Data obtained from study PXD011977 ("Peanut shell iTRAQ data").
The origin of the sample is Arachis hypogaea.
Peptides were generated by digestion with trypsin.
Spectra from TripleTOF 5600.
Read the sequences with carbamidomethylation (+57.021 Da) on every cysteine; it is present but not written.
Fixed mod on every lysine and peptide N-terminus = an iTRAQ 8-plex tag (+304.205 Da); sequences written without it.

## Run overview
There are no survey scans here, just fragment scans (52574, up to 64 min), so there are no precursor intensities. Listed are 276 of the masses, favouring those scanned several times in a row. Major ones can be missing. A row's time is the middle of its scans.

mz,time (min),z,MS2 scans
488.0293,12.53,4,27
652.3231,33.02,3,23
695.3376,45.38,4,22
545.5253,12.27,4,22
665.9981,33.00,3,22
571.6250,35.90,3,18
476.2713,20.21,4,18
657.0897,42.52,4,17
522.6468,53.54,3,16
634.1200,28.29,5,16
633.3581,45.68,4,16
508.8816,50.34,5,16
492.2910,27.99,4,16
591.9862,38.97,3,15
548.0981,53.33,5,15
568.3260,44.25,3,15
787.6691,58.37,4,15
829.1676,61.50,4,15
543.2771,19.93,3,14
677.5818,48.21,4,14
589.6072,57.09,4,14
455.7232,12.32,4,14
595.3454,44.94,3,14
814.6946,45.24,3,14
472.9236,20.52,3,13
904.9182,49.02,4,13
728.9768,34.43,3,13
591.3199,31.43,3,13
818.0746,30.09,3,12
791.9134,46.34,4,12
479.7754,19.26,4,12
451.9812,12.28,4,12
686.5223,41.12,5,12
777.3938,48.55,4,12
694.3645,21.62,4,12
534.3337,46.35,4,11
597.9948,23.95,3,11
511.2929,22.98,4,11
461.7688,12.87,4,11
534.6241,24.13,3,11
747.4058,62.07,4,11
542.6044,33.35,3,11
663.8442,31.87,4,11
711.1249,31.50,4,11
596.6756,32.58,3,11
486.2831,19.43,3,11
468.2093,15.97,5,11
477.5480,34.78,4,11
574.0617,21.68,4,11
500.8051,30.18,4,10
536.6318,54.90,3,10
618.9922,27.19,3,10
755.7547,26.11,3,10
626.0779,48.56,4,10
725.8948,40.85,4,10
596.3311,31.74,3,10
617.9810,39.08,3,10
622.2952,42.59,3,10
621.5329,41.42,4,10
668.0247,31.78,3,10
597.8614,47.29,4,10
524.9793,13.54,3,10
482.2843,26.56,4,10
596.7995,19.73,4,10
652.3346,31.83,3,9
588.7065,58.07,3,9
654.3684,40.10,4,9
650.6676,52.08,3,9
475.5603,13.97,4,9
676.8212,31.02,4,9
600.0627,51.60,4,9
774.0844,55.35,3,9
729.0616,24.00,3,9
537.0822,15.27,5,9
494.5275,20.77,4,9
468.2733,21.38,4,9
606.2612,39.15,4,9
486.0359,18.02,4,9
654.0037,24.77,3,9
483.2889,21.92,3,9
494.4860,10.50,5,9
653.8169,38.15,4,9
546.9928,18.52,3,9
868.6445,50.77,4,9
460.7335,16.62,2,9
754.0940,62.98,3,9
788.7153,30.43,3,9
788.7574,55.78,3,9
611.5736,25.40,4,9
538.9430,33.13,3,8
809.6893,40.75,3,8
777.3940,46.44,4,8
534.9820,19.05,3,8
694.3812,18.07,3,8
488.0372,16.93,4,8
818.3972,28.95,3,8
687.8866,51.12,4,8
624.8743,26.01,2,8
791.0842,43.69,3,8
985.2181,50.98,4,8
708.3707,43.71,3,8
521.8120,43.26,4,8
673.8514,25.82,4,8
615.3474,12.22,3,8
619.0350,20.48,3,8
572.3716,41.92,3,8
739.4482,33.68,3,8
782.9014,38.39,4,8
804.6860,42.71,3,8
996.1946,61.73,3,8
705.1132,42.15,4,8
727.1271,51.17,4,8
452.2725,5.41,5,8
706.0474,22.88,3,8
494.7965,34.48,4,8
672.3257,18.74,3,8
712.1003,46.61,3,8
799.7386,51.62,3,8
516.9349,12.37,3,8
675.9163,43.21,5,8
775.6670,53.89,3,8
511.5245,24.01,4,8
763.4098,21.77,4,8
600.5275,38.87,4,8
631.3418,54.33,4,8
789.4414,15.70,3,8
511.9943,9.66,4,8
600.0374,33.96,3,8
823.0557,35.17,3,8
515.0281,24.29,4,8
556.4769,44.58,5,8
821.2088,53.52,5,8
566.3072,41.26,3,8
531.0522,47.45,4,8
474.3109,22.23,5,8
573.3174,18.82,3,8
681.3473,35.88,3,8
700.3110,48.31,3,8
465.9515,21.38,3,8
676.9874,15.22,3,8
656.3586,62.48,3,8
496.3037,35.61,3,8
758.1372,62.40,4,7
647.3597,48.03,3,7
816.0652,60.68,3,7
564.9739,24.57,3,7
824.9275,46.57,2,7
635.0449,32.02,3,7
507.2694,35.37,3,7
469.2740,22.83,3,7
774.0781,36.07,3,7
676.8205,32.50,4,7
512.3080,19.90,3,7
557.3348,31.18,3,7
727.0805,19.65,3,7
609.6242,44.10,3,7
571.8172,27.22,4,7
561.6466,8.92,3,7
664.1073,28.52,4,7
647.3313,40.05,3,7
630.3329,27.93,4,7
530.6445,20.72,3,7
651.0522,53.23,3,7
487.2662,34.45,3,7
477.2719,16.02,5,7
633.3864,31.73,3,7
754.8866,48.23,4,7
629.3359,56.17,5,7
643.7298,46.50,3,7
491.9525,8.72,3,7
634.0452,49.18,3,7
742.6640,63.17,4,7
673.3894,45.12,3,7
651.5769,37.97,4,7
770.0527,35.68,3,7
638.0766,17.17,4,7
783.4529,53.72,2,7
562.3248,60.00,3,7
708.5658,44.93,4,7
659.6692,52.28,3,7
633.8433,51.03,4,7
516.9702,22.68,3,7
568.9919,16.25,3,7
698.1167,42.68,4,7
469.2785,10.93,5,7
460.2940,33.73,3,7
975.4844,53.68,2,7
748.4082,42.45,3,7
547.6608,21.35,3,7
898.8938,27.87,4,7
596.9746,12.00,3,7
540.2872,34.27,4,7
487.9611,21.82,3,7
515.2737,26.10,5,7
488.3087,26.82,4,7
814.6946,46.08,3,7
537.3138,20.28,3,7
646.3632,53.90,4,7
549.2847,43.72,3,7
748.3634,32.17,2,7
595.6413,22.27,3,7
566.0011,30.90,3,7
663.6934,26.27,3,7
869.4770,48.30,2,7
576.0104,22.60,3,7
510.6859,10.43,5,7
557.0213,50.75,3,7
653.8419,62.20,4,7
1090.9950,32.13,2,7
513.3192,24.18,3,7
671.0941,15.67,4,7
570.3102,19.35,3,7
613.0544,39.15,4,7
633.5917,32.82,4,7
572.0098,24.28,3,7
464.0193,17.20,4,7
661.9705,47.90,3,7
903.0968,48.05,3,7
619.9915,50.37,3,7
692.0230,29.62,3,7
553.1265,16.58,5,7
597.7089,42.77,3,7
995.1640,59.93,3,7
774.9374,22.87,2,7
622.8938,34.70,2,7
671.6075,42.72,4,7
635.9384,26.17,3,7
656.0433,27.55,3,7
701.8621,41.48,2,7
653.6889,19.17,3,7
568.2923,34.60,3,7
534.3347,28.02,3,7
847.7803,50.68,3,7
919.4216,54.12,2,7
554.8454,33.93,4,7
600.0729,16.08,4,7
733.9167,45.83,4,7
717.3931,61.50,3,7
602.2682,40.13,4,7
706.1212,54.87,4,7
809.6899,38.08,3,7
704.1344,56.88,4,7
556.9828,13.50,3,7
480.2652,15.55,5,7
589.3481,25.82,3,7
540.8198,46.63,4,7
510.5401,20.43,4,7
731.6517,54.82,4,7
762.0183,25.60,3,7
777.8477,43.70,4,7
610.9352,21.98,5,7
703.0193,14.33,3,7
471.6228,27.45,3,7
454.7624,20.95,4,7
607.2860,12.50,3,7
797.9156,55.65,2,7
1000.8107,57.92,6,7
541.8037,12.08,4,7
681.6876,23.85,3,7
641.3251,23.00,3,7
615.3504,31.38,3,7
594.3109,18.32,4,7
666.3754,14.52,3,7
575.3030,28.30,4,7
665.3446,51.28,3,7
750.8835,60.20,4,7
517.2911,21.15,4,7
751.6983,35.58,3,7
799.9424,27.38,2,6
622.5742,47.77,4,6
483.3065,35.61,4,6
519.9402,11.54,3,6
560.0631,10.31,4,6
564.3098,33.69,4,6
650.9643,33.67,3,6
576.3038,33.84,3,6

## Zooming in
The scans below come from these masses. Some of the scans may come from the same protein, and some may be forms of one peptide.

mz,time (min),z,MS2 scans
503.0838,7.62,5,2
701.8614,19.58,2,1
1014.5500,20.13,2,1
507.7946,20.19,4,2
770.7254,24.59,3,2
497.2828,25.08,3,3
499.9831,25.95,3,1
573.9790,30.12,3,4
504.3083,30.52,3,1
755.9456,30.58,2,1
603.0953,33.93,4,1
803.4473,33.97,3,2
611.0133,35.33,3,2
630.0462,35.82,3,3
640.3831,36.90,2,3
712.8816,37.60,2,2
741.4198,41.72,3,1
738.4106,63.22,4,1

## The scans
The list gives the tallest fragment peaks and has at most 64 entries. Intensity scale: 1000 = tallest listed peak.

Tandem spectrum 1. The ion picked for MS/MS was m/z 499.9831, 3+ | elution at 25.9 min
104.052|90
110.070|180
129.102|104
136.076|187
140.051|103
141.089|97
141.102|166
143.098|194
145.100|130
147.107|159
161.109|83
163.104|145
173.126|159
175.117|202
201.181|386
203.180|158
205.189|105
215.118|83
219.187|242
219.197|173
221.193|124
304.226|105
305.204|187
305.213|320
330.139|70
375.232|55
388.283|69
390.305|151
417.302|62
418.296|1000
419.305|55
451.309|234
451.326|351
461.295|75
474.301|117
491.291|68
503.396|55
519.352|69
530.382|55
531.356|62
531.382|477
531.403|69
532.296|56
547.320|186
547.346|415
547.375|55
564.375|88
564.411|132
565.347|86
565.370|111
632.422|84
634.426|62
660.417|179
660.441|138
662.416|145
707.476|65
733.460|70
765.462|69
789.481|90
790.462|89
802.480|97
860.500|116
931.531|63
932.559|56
Annotation: 451.326 is y1 +K, 565.370 is y2 +N, 765.462 is y4 +SL, 418.296 is b1 +L, 531.382 is b2 +I, 662.416 is b3 +M, 733.460 is b4 +A, 660.441 is y3-H2O, 802.480 is b5-H2O, 390.305 is a1, 503.396 is a2, 634.426 is a3, 104.052 is immonium M, 305.213 is cleaved tag
Peptide candidates:
* LIMASLNK | 80%

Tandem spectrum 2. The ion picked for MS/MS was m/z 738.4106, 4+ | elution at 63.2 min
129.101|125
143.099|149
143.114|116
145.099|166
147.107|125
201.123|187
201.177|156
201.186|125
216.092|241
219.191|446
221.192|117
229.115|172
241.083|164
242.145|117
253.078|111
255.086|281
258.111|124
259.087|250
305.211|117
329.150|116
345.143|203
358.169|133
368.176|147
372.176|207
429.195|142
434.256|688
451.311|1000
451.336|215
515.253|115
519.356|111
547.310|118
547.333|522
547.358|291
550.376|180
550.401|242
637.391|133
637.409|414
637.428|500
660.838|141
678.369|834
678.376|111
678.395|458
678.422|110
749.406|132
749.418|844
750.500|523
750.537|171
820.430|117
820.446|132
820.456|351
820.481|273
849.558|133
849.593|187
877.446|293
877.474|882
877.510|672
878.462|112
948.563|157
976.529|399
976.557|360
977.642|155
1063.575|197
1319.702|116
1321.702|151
Annotation: 451.311 is y1 +K, 550.376 is y2 +V, 637.409 is y3 +S, 750.500 is y4 +L, 849.558 is y5 +V, 977.642 is y6 +Q, 434.256 is b1 +E, 547.333 is b2 +L, 678.376 is b3 +M, 749.418 is b4 +A, 820.456 is b5 +A, 877.474 is b6 +G, 976.557 is b7 +V, 1063.575 is b8 +S, 305.211 is cleaved tag
Peptide candidates:
* ELMAAGVSQEAVQELLQVLSVK | 99%

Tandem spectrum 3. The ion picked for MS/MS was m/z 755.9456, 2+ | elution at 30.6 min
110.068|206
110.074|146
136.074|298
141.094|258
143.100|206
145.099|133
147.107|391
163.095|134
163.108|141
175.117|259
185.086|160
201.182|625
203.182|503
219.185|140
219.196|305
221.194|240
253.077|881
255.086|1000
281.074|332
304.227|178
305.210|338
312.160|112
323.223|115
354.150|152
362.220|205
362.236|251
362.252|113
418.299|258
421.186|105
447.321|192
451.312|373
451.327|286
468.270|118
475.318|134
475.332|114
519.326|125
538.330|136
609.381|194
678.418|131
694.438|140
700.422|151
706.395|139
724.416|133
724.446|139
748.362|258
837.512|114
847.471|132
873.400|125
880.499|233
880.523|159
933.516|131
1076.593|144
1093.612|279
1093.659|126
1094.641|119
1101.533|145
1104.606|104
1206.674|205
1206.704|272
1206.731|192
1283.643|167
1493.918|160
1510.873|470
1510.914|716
Annotation: 175.117 is y1 +R, 468.270 is y4 +GHV, 694.438 is y6 +LL, 880.499 is y8 +GE, 1093.612 is y10 +NV, 418.299 is b1 +I, 1076.593 is y10-NH3
Peptide candidates:
* INVGELLGHVR | 90%

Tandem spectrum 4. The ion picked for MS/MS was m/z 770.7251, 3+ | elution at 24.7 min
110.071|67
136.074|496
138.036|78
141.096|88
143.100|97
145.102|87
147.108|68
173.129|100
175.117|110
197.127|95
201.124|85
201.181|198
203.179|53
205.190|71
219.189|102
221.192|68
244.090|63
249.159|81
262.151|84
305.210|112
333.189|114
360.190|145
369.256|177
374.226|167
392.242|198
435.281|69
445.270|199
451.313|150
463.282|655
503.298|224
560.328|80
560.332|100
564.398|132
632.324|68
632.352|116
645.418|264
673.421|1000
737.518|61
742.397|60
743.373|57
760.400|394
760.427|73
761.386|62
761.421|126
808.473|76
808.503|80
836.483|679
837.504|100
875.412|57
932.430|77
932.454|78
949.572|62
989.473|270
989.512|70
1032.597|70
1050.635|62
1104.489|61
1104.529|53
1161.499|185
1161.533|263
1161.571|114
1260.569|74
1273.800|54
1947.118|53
Annotation: 175.117 is y1 +R, 262.151 is y2 +S, 333.189 is y3 +A, 503.298 is y5 +GL, 632.324 is y6 +E, 760.400 is y7 +Q, 875.412 is y8 +N[Deamidated], 932.454 is y9 +G, 989.473 is y10 +G, 1104.489 is y11 +D, 1161.499 is y12 +G, 1260.569 is y13 +V, 392.242 is b1 +S, 463.282 is b2 +A, 560.332 is b3 +P, 673.421 is b4 +I, 836.483 is b5 +Y, 949.572 is b6 +I, 1050.635 is b7 +T, 742.397 is y7-H2O, 743.373 is y7-NH3, 445.270 is b2-H2O, 1032.597 is b7-H2O, 435.281 is a2, 173.129 is int. TV-CO, 201.124 is int. TV, 136.074 is immonium Y, 305.210 is cleaved tag
Peptide candidates:
* SAPIYITVGDGGN[Deamidated]QEGLASR | 95%

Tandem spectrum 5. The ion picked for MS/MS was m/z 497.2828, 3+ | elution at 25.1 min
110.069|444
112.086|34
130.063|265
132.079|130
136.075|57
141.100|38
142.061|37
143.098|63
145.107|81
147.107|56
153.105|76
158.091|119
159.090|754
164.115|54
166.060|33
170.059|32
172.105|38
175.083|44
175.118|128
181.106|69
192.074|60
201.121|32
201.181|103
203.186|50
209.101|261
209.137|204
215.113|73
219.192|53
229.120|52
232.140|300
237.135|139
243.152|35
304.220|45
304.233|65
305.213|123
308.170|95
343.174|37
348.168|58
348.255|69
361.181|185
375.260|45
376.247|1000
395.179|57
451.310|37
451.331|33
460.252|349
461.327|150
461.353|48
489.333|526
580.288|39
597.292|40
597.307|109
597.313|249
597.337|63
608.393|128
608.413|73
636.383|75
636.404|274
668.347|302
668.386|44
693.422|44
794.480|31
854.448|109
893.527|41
Annotation: 175.118 is y1 +R, 232.140 is y2 +G, 361.181 is y3 +E, 460.252 is y4 +V, 597.313 is y5 +H, 668.347 is y6 +A, 376.247 is b1 +A, 489.333 is b2 +L, 636.404 is b3 +F, 893.527 is b5 +WA, 158.091 is y1-NH3, 215.113 is y2-NH3, 343.174 is y3-H2O, 580.288 is y5-NH3, 348.255 is a1, 608.413 is a3, 201.121 is int. VE-CO, 209.101 is int. AH, 229.120 is int. VE, 237.135 is int. HV, 308.170 is int. AHV, 110.069 is immonium H, 112.086 is immonium R-NH3, 159.090 is immonium W, 305.213 is cleaved tag
Peptide candidates:
* ALFWAHVEGR | 99%

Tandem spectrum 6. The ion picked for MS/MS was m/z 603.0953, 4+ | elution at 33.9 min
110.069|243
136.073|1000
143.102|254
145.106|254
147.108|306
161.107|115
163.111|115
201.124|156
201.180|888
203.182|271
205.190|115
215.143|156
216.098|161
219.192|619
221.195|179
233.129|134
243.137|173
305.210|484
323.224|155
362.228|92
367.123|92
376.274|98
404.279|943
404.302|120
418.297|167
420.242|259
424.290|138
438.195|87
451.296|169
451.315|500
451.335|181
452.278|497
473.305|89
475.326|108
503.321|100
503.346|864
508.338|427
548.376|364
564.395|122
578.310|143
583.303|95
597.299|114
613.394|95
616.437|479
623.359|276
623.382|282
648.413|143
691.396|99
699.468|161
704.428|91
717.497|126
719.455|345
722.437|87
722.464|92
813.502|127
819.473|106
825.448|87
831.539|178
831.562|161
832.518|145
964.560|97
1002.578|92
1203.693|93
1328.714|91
Annotation: 451.315 is y1 +K, 508.338 is y2 +G, 623.359 is y3 +D, 722.437 is y4 +V, 964.560 is y6 +IE, 404.279 is b1 +V, 503.346 is b2 +V, 616.437 is b3 +I, 831.539 is b5 +TN, 704.428 is y4-H2O, 699.468 is b4-H2O, 813.502 is b5-H2O, 1328.714 is b10-NH3, 305.210 is cleaved tag
Peptide candidates:
* VVITNLEANSVIEVDGK via the M+1 peak | 40%
* VVITN[Deamidated]LEANSVIEVDGK | 40%
* VVITNLEAN[Deamidated]SVIEVDGK | 15%
Deamidation and a 13C precursor both add about 1 Da.

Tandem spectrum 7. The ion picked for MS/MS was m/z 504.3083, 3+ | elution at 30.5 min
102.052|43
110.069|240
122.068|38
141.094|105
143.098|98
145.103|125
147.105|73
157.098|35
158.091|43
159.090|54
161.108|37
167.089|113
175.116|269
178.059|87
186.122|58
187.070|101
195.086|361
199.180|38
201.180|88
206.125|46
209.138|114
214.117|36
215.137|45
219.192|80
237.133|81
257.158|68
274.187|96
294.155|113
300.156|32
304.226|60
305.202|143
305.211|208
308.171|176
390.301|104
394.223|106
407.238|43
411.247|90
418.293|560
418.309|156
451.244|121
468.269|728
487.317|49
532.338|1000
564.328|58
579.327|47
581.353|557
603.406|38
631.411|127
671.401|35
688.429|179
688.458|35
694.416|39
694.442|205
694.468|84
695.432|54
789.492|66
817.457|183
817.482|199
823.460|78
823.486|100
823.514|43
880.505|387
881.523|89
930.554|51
The same neutral mass as scan 3, at another charge and at about the same time. The peaks in common include scan 3's b1, y1, y4, y6 and y8.
Annotation: 175.116 is y1 +R, 274.187 is y2 +V, 411.247 is y3 +H, 206.125 is y3^2, 468.269 is y4 +G, 581.353 is y5 +L, 694.442 is y6 +L, 823.486 is y7 +E, 880.505 is y8 +G, 418.293 is b1 +I, 532.338 is b2 +N, 631.411 is b3 +V, 688.429 is b4 +G, 817.482 is b5 +E, 930.554 is b6 +L, 158.091 is y1-NH3, 257.158 is y2-NH3, 394.223 is y3-NH3, 451.244 is y4-NH3, 564.328 is y5-NH3, 671.401 is b4-NH3, 390.301 is a1, 603.406 is a3, 157.098 is int. VG, 187.070 is int. GE, 195.086 is int. GH, 209.138 is int. HV-CO, 214.117 is int. NV, 237.133 is int. HV, 294.155 is int. GHV, 300.156 is int. GEL, 308.171 is int. LGH, 407.238 is int. LGHV, 110.069 is immonium H, 305.211 is cleaved tag
Peptide candidates:
* INVGELLGHVR | 99%

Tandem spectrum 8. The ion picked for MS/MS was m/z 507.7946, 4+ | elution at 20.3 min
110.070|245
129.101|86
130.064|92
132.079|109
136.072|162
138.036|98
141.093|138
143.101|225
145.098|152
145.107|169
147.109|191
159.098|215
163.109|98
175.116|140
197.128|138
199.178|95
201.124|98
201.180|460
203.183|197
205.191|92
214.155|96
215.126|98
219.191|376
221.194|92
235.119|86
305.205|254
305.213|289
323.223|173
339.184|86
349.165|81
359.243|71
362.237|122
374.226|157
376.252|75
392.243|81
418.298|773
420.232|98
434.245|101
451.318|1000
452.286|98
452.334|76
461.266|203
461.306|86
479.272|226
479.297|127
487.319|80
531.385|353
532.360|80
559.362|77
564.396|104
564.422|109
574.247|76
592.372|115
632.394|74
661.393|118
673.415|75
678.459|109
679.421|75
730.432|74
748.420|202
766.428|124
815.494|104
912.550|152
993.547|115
Annotation: 451.318 is y1 +K, 564.396 is y2 +L, 679.421 is y3 +D, 392.243 is b1 +S, 479.272 is b2 +S, 592.372 is b3 +L, 766.428 is b5 +SS, 993.547 is b7 +VQ, 461.266 is b2-H2O, 661.393 is b4-H2O, 748.420 is b5-H2O, 305.213 is cleaved tag
Peptide candidates:
* SSLSSVQIDQDLK | 99%

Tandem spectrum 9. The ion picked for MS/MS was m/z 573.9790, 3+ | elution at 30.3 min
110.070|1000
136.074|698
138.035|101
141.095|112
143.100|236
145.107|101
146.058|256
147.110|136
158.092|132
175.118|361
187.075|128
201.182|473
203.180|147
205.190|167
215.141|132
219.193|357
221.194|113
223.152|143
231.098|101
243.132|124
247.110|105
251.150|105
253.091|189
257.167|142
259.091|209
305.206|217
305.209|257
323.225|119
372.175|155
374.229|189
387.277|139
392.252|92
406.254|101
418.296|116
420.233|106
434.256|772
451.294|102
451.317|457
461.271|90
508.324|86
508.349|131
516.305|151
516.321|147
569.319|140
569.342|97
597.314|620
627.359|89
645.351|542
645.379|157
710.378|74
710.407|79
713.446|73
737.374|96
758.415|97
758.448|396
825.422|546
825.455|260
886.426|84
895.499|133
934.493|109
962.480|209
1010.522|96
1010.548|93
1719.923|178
Annotation: 175.118 is y1 +R, 387.277 is y3 +IV, 516.321 is y4 +E, 645.351 is y5 +E, 758.448 is y6 +I, 895.499 is y7 +H, 1010.522 is y8 +D, 434.256 is b1 +E, 597.314 is b2 +Y, 710.407 is b3 +I, 825.422 is b4 +D, 962.480 is b5 +H, 158.092 is y1-NH3, 406.254 is a1, 569.319 is a2, 934.493 is a5, 1719.923 is precursor, 215.141 is int. IE-CO, 231.098 is int. EE-CO, 243.132 is int. IE, 251.150 is int. HI, 253.091 is int. DH, 259.091 is int. EE, 372.175 is int. IEE, 110.070 is immonium H, 136.074 is immonium Y
Peptide candidates:
* EYIDHIEEIVR | 99%

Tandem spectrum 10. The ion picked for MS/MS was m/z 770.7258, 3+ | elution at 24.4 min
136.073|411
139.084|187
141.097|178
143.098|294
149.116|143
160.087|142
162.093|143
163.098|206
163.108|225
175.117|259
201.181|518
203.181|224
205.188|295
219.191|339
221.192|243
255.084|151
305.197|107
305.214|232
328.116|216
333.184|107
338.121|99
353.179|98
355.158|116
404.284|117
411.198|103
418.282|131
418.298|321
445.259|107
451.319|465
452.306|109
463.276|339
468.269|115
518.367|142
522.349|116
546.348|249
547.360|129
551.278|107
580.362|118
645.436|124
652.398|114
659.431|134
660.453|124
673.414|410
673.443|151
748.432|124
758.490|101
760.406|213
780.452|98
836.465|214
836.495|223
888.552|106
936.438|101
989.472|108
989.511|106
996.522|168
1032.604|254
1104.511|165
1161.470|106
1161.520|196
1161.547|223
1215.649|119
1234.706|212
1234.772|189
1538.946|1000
The same precursor as scan 4 and at about the same time. Shared peaks include that scan's b4, b5, y1, y3, y7, y10, y11 and y12.
Annotation: 175.117 is y1 +R, 333.184 is y3 +AS, 760.406 is y7, 989.472 is y10 +GGN[Deamidated], 1104.511 is y11 +D, 1161.520 is y12 +G, 463.276 is b2 +SA, 673.414 is b4 +PI, 836.495 is b5 +Y, 1032.604 is b7-H2O, 305.214 is cleaved tag
Peptide candidates:
* SAPIYITVGDGGN[Deamidated]QEGLASR | 85%

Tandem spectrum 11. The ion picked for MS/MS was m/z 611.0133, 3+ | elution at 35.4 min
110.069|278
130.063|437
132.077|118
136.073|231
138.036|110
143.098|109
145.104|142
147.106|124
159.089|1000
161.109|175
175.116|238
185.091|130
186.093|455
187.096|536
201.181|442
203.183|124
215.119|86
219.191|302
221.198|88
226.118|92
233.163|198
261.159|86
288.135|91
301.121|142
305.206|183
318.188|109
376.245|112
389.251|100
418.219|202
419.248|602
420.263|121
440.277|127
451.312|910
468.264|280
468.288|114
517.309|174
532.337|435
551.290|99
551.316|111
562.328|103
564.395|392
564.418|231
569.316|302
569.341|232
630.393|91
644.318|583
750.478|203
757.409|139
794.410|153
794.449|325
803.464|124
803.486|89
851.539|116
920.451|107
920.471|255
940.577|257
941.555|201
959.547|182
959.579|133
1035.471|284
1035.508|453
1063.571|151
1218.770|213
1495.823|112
Annotation: 451.312 is y1 +K, 564.395 is y2 +L, 750.478 is y3 +W, 851.539 is y4 +T, 468.264 is b1 +Y, 569.316 is b2 +T, 794.449 is b4 +PQ, 551.316 is b2-H2O, 1063.571 is b6-H2O, 440.277 is a1, 136.073 is immonium Y, 159.089 is immonium W
Peptide candidates:
* YTPQWTWLK | 99%

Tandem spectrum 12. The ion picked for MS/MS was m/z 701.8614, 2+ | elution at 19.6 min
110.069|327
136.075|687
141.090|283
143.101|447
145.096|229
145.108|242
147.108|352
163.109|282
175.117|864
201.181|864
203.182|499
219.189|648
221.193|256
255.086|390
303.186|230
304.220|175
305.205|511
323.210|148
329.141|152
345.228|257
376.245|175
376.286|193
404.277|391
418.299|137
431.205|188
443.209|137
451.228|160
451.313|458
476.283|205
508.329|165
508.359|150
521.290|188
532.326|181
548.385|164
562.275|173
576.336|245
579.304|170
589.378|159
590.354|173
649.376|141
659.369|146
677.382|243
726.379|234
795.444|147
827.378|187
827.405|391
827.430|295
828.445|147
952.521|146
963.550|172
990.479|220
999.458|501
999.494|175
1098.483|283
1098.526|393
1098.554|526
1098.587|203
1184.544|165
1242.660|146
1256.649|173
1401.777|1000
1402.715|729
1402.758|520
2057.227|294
Annotation: 175.117 is y1 +R, 451.228 is y3 +FE, 827.405 is y6 +TFQ, 999.458 is y8 +GD, 404.277 is b1 +V, 576.336 is b3 +GD, 677.382 is b4 +T, 952.521 is b6 +FQ, 659.369 is b4-H2O, 376.286 is a1
Peptide candidates:
* VGDTFQFER | 99%

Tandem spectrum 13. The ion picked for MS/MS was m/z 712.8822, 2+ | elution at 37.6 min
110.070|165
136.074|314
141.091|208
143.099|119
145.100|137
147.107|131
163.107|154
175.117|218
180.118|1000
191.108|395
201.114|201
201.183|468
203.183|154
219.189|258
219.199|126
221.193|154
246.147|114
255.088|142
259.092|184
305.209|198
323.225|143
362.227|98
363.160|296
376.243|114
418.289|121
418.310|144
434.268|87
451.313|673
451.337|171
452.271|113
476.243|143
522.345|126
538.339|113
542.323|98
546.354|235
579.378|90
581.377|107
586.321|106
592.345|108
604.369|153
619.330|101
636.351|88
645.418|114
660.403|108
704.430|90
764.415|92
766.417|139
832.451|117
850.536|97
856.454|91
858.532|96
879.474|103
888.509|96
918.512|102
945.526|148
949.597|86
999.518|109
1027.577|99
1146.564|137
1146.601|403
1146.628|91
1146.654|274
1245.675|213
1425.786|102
Annotation: -
Peptide candidates: none found

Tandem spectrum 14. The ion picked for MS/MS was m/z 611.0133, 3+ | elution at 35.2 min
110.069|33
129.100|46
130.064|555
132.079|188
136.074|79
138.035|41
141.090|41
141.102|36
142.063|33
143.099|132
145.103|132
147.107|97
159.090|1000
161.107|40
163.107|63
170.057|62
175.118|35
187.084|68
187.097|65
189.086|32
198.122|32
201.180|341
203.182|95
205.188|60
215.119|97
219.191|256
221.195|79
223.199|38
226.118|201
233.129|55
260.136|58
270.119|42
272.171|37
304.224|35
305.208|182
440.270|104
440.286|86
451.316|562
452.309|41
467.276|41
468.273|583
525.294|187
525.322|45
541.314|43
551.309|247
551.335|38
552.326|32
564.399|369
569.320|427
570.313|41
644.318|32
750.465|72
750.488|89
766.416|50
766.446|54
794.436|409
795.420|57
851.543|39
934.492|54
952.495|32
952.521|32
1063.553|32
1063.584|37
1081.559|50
Same precursor as scan 11 and at about the same time. Shared peaks include scan 11's b1, b2, b4, y1, y2 and y3.
Annotation: 451.316 is y1 +K, 564.399 is y2 +L, 750.488 is y3 +W, 468.273 is b1 +Y, 569.320 is b2 +T, 794.436 is b4 +PQ, 1081.559 is b6 +WT, 551.309 is b2-H2O, 1063.553 is b6-H2O, 440.286 is a1, 198.122 is int. PQ-CO, 226.118 is int. PQ, 136.074 is immonium Y, 159.090 is immonium W
Peptide candidates:
* YTPQWTWLK | 99%

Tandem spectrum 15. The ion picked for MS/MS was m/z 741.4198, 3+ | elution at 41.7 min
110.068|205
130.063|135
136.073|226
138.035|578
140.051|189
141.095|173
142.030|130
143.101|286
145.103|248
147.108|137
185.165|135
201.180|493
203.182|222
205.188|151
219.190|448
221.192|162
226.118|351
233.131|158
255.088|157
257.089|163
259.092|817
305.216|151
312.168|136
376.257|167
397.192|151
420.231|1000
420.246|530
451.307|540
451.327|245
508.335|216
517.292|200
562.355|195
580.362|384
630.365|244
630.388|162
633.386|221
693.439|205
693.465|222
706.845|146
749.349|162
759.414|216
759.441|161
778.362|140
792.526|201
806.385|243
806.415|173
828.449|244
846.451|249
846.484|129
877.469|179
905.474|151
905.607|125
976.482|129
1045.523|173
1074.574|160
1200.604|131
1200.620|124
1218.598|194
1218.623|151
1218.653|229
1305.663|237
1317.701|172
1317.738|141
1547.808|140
Annotation: 451.327 is y1 +K, 580.362 is y2 +E, 693.439 is y3 +I, 792.526 is y4 +V, 905.607 is y5 +L, 420.246 is b1 +D, 517.292 is b2 +P, 630.388 is b3 +L, 759.414 is b4 +E, 846.451 is b5 +S, 1074.574 is b7 +ID, 1218.623 is b9 +SG, 1317.701 is b10 +V, 562.355 is y2-H2O, 828.449 is b5-H2O, 1200.604 is b9-H2O, 305.216 is cleaved tag
Peptide candidates:
* DPLESIDSGVLVIEK | 99%

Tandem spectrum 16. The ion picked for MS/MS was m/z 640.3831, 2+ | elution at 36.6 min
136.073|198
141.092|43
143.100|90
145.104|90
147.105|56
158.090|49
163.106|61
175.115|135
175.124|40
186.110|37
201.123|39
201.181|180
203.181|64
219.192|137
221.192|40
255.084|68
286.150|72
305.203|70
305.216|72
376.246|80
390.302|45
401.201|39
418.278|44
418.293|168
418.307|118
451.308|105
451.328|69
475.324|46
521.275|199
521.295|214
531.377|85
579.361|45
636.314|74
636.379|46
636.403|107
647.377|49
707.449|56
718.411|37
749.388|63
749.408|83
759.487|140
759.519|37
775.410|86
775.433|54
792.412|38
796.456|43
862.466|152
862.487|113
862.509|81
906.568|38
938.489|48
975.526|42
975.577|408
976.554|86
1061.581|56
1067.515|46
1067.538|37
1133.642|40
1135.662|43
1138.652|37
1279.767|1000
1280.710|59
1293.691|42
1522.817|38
Annotation: 175.115 is y1 +R, 521.275 is y4 +FAQ, 636.314 is y5 +D, 749.388 is y6 +L, 862.487 is y7 +L, 418.293 is b1 +L, 531.377 is b2 +L, 759.487 is b4 +LD, 906.568 is b5 +F, 158.090 is y1-NH3, 286.150 is y2-NH3, 390.302 is a1, 1279.767 is precursor
Peptide candidates:
* LLLDFAQR | 85%

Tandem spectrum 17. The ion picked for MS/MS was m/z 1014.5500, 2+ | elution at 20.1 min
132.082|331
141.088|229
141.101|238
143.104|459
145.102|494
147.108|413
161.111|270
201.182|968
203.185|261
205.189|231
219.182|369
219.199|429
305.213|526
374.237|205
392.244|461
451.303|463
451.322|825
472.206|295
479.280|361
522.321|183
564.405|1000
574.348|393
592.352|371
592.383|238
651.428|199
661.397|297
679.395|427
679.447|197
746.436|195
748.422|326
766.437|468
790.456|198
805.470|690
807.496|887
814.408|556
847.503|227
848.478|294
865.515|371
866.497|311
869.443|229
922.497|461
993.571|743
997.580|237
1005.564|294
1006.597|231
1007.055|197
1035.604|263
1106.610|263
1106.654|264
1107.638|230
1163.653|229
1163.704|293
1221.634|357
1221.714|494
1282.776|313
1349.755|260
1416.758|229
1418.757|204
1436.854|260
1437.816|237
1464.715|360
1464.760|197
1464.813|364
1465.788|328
The same neutral mass as scan 8, in a different charge state and at about the same time. Shared peaks include that scan's b1, b2, b5, y1 and y2.
Annotation: 451.322 is y1 +K, 564.405 is y2 +L, 807.496 is y4 +QD, 922.497 is y5 +D, 1035.604 is y6 +I, 1163.653 is y7 +Q, 1349.755 is y9 +SV, 392.244 is b1 +S, 479.280 is b2 +S, 592.352 is b3 +L, 679.395 is b4 +S, 766.437 is b5 +S, 865.515 is b6 +V, 993.571 is b7 +Q, 1106.654 is b8 +I, 1464.760 is b11 +DQD, 790.456 is y4-NH3, 1418.757 is y10-H2O, 574.348 is b3-H2O, 661.397 is b4-H2O, 748.422 is b5-H2O, 847.503 is b6-H2O, 1005.564 is precursor-H2O^2, 472.206 is int. IDQD, 305.213 is cleaved tag
Peptide candidates:
* SSLSSVQIDQDLK | 99%

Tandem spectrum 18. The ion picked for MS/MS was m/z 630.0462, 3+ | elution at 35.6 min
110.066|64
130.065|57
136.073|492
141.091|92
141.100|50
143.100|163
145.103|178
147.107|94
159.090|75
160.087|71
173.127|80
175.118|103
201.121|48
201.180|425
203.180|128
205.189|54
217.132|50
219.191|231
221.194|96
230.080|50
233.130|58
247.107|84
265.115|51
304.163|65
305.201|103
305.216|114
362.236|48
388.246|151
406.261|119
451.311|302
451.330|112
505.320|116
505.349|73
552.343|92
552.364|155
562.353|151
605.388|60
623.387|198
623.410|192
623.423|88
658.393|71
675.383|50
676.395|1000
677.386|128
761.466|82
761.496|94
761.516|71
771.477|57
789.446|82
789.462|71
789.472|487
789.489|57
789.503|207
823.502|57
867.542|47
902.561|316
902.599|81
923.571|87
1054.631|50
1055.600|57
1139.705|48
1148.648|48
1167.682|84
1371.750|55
Annotation: 451.311 is y1 +K, 552.364 is y2 +T, 623.410 is y3 +A, 406.261 is b1 +T, 505.320 is b2 +V, 562.353 is b3 +G, 676.395 is b4 +N, 789.472 is b5 +L, 902.561 is b6 +L, 605.388 is y3-H2O, 658.393 is b4-H2O, 771.477 is b5-H2O, 1148.648 is b8-H2O, 136.073 is immonium Y
Peptide candidates:
* TVGNLLYTVATK | 99%

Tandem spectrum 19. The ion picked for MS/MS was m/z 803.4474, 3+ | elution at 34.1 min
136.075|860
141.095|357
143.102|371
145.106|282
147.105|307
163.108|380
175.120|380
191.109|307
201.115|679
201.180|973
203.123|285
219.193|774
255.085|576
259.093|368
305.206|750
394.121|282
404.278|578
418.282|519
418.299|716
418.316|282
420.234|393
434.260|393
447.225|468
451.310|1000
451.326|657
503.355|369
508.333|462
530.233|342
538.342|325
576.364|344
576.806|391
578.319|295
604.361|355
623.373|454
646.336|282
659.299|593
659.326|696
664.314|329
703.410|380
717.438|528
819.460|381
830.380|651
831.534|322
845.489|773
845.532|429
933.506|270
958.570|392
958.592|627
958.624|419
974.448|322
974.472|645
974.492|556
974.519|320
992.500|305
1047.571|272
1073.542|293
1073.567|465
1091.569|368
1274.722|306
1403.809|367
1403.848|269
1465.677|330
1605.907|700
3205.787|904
Annotation: 451.310 is y1 +K, 508.333 is y2 +G, 623.373 is y3 +D, 404.278 is b1 +V, 503.355 is b2 +V, 831.534 is b5 +ITN
Peptide candidates:
* VVITNLEANSVIEVDGK | 90%
Likely also present: IYDYDVYNDLGNPDSNAR (3+, m/z 803.37): 175.120 is y1, 830.380 is y8, 974.472 is b5, 1073.542 is b6, 1465.677 is b9

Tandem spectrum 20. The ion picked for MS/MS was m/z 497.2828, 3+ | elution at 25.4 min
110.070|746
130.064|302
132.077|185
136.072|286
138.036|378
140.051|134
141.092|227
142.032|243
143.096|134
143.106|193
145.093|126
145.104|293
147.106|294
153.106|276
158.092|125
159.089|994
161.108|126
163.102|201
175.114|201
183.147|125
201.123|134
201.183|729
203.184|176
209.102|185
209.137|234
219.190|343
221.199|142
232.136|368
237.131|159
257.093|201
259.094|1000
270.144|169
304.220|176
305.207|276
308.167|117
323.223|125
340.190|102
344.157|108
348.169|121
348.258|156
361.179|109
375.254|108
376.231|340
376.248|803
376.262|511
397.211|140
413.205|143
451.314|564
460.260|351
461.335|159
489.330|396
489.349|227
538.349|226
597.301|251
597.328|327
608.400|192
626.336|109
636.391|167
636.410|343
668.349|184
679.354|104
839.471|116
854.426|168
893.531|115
Same precursor as scan 5 and at about the same time. The peaks in common include scan 5's b2, b3, b5, y2, y3, y4, y5 and y6.
Annotation: 232.136 is y2 +GR, 361.179 is y3 +E, 460.260 is y4 +V, 597.301 is y5 +H, 668.349 is y6 +A, 854.426 is y7 +W, 376.248 is b1 +A, 489.330 is b2 +L, 636.410 is b3 +F, 893.531 is b5 +WA, 158.092 is y1-NH3, 344.157 is y3-NH3, 348.258 is a1, 461.335 is a2, 608.400 is a3, 110.070 is immonium H, 159.089 is immonium W
Peptide candidates:
* ALFWAHVEGR | 99%

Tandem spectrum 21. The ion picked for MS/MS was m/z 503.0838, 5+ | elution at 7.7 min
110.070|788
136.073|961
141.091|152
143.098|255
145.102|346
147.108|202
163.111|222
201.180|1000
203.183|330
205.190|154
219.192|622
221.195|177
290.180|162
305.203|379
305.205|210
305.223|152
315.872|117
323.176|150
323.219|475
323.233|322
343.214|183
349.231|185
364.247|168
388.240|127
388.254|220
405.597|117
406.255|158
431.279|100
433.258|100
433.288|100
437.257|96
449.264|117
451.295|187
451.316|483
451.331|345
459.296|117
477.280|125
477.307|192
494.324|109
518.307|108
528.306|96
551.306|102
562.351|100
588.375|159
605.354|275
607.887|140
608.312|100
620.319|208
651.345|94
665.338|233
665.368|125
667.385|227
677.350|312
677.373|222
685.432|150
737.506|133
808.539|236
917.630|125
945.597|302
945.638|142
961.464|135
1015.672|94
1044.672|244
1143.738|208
Annotation: 451.316 is y1 +K, 667.385 is y3 +SE, 737.506 is b1 +K, 808.539 is b2 +A, 945.597 is b3 +H, 315.872 is b3^3, 1044.672 is b4 +V, 1143.738 is b5 +V, 607.887 is b6^2 +A, 405.597 is b6^3, 562.351 is y2-H2O, 110.070 is immonium H
Peptide candidates:
* KAHVVAVANN[Deamidated]ETSEK via the M+1 peak | 30%
* KAHVVAVAN[Deamidated]NETSEK via the M+1 peak | 30%
* KAHVVAVAN[Deamidated]N[Deamidated]ETSEK | 25%
Deamidation and a 13C precursor both add about 1 Da.

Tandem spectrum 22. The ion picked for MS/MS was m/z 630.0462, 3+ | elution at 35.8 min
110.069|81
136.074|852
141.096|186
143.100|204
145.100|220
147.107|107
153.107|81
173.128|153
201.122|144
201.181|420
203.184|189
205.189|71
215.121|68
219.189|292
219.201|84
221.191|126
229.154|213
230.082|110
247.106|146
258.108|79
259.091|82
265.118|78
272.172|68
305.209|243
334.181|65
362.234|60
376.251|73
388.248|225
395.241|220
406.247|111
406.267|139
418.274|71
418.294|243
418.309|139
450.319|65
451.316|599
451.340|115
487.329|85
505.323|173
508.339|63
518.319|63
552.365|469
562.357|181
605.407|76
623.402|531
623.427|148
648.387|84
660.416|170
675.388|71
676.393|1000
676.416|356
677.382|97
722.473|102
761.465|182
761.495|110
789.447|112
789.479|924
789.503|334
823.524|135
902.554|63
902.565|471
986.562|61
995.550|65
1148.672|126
Same precursor as scan 18 and at about the same time. Shared peaks include scan 18's b2, b3, b4, b5, b6, y1, y2 and y3.
Annotation: 451.316 is y1 +K, 552.365 is y2 +T, 623.402 is y3 +A, 722.473 is y4 +V, 823.524 is y5 +T, 406.267 is b1 +T, 505.323 is b2 +V, 562.357 is b3 +G, 676.393 is b4 +N, 789.479 is b5 +L, 902.565 is b6 +L, 1148.672 is b8-H2O, 173.128 is int. TV-CO, 201.122 is int. TV, 265.118 is int. YT, 136.074 is immonium Y
Peptide candidates:
* TVGNLLYTVATK | 99%

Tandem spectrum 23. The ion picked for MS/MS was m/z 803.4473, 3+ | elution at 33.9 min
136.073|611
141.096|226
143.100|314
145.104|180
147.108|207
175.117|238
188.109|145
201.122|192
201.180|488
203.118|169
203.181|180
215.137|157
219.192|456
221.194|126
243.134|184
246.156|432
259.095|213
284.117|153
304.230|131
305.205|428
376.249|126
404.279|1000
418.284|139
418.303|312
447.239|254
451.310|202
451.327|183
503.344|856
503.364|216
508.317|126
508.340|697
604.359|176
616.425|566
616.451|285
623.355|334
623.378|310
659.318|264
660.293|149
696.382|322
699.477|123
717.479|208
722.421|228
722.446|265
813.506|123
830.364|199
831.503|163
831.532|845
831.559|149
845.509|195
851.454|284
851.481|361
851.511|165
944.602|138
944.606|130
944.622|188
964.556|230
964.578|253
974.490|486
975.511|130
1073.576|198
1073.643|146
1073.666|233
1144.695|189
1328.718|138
The same precursor as scan 19 and at about the same time. Recurring here: scan 19's b1, b2, b5, y1 and y2.
Annotation: 451.310 is y1 +K, 508.340 is y2 +G, 623.355 is y3 +D, 722.446 is y4 +V, 851.481 is y5 +E, 964.556 is y6 +I, 404.279 is b1 +V, 503.344 is b2 +V, 616.425 is b3 +I, 717.479 is b4 +T, 831.532 is b5 +N, 944.606 is b6 +L, 1073.643 is b7 +E, 1144.695 is b8 +A, 246.156 is y2-NH3^2, 699.477 is b4-H2O, 813.506 is b5-H2O, 1328.718 is b10-NH3
Peptide candidates:
* VVITNLEANSVIEVDGK | 99%

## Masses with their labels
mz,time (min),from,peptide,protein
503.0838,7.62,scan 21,KAHVVAVANN[Deamidated]ETSEK via the M+1 peak (uncertain),Glutamate decarboxylase (A0A444Z1P6)
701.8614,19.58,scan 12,VGDTFQFER,a variant or close relative of glutamine--tRNA ligase (A0A444XUY1)
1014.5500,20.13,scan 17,SSLSSVQIDQDLK,Mg-protoporphyrin IX chelatase (A0A445BBT0)
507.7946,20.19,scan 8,SSLSSVQIDQDLK,Mg-protoporphyrin IX chelatase (A0A445BBT0)
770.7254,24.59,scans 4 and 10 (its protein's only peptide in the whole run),SAPIYITVGDGGN[Deamidated]QEGLASR,Purple acid phosphatase (A0A445EMV2) (rests on one peptide)
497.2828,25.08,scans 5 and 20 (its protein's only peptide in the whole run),ALFWAHVEGR,5'-nucleotidase domain-containing protein (A0A445EKR7) (rests on one peptide)
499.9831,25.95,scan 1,LIMASLNK (uncertain),"Glutamate decarboxylase (A0A444Z1P6), if the peptide is right"
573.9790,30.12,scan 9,EYIDHIEEIVR,glutamine--tRNA ligase (A0A444XUY1)
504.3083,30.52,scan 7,INVGELLGHVR,glutamine--tRNA ligase (A0A444XUY1)
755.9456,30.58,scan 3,INVGELLGHVR,glutamine--tRNA ligase (A0A444XUY1)
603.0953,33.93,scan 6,VVITNLEANSVIEVDGK via the M+1 peak (uncertain),glutamine--tRNA ligase (A0A444XUY1)
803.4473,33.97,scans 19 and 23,VVITNLEANSVIEVDGK,glutamine--tRNA ligase (A0A444XUY1)
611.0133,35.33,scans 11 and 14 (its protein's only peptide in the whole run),YTPQWTWLK,Purple acid phosphatase (A0A445EMV2) (rests on one peptide)
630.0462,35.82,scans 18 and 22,TVGNLLYTVATK,glutamine--tRNA ligase (A0A444XUY1)
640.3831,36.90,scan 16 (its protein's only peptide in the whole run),LLLDFAQR,mRNA decay factor PAT1 domain-containing protein (A0A444Y241) (rests on one peptide)
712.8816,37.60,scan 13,unassigned,-
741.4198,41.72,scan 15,DPLESIDSGVLVIEK,Mg-protoporphyrin IX chelatase (A0A445BBT0)
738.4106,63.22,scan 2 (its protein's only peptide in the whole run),ELMAAGVSQEAVQELLQVLSVK,histidine--tRNA ligase (A0A444YNQ3) (rests on one peptide)

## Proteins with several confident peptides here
- Scans 3, 6, 7, 9, 12, 18, 19, 22 and 23: 5 peptides of glutamine--tRNA ligase (Ahy_B09g099860, A0A444XUY1) or of its close relatives.
- Scans 4, 10, 11 and 14: 2 peptides of Purple acid phosphatase (Ahy_A01g001269, A0A445EMV2). These scans cover residues 308-316 and 401-420 of its 499 residues.
- Scans 8, 15 and 17: 2 peptides of Mg-protoporphyrin IX chelatase (Ahy_A10g051160, A0A445BBT0). These scans cover residues 328-340 and 397-411 of its 417 residues.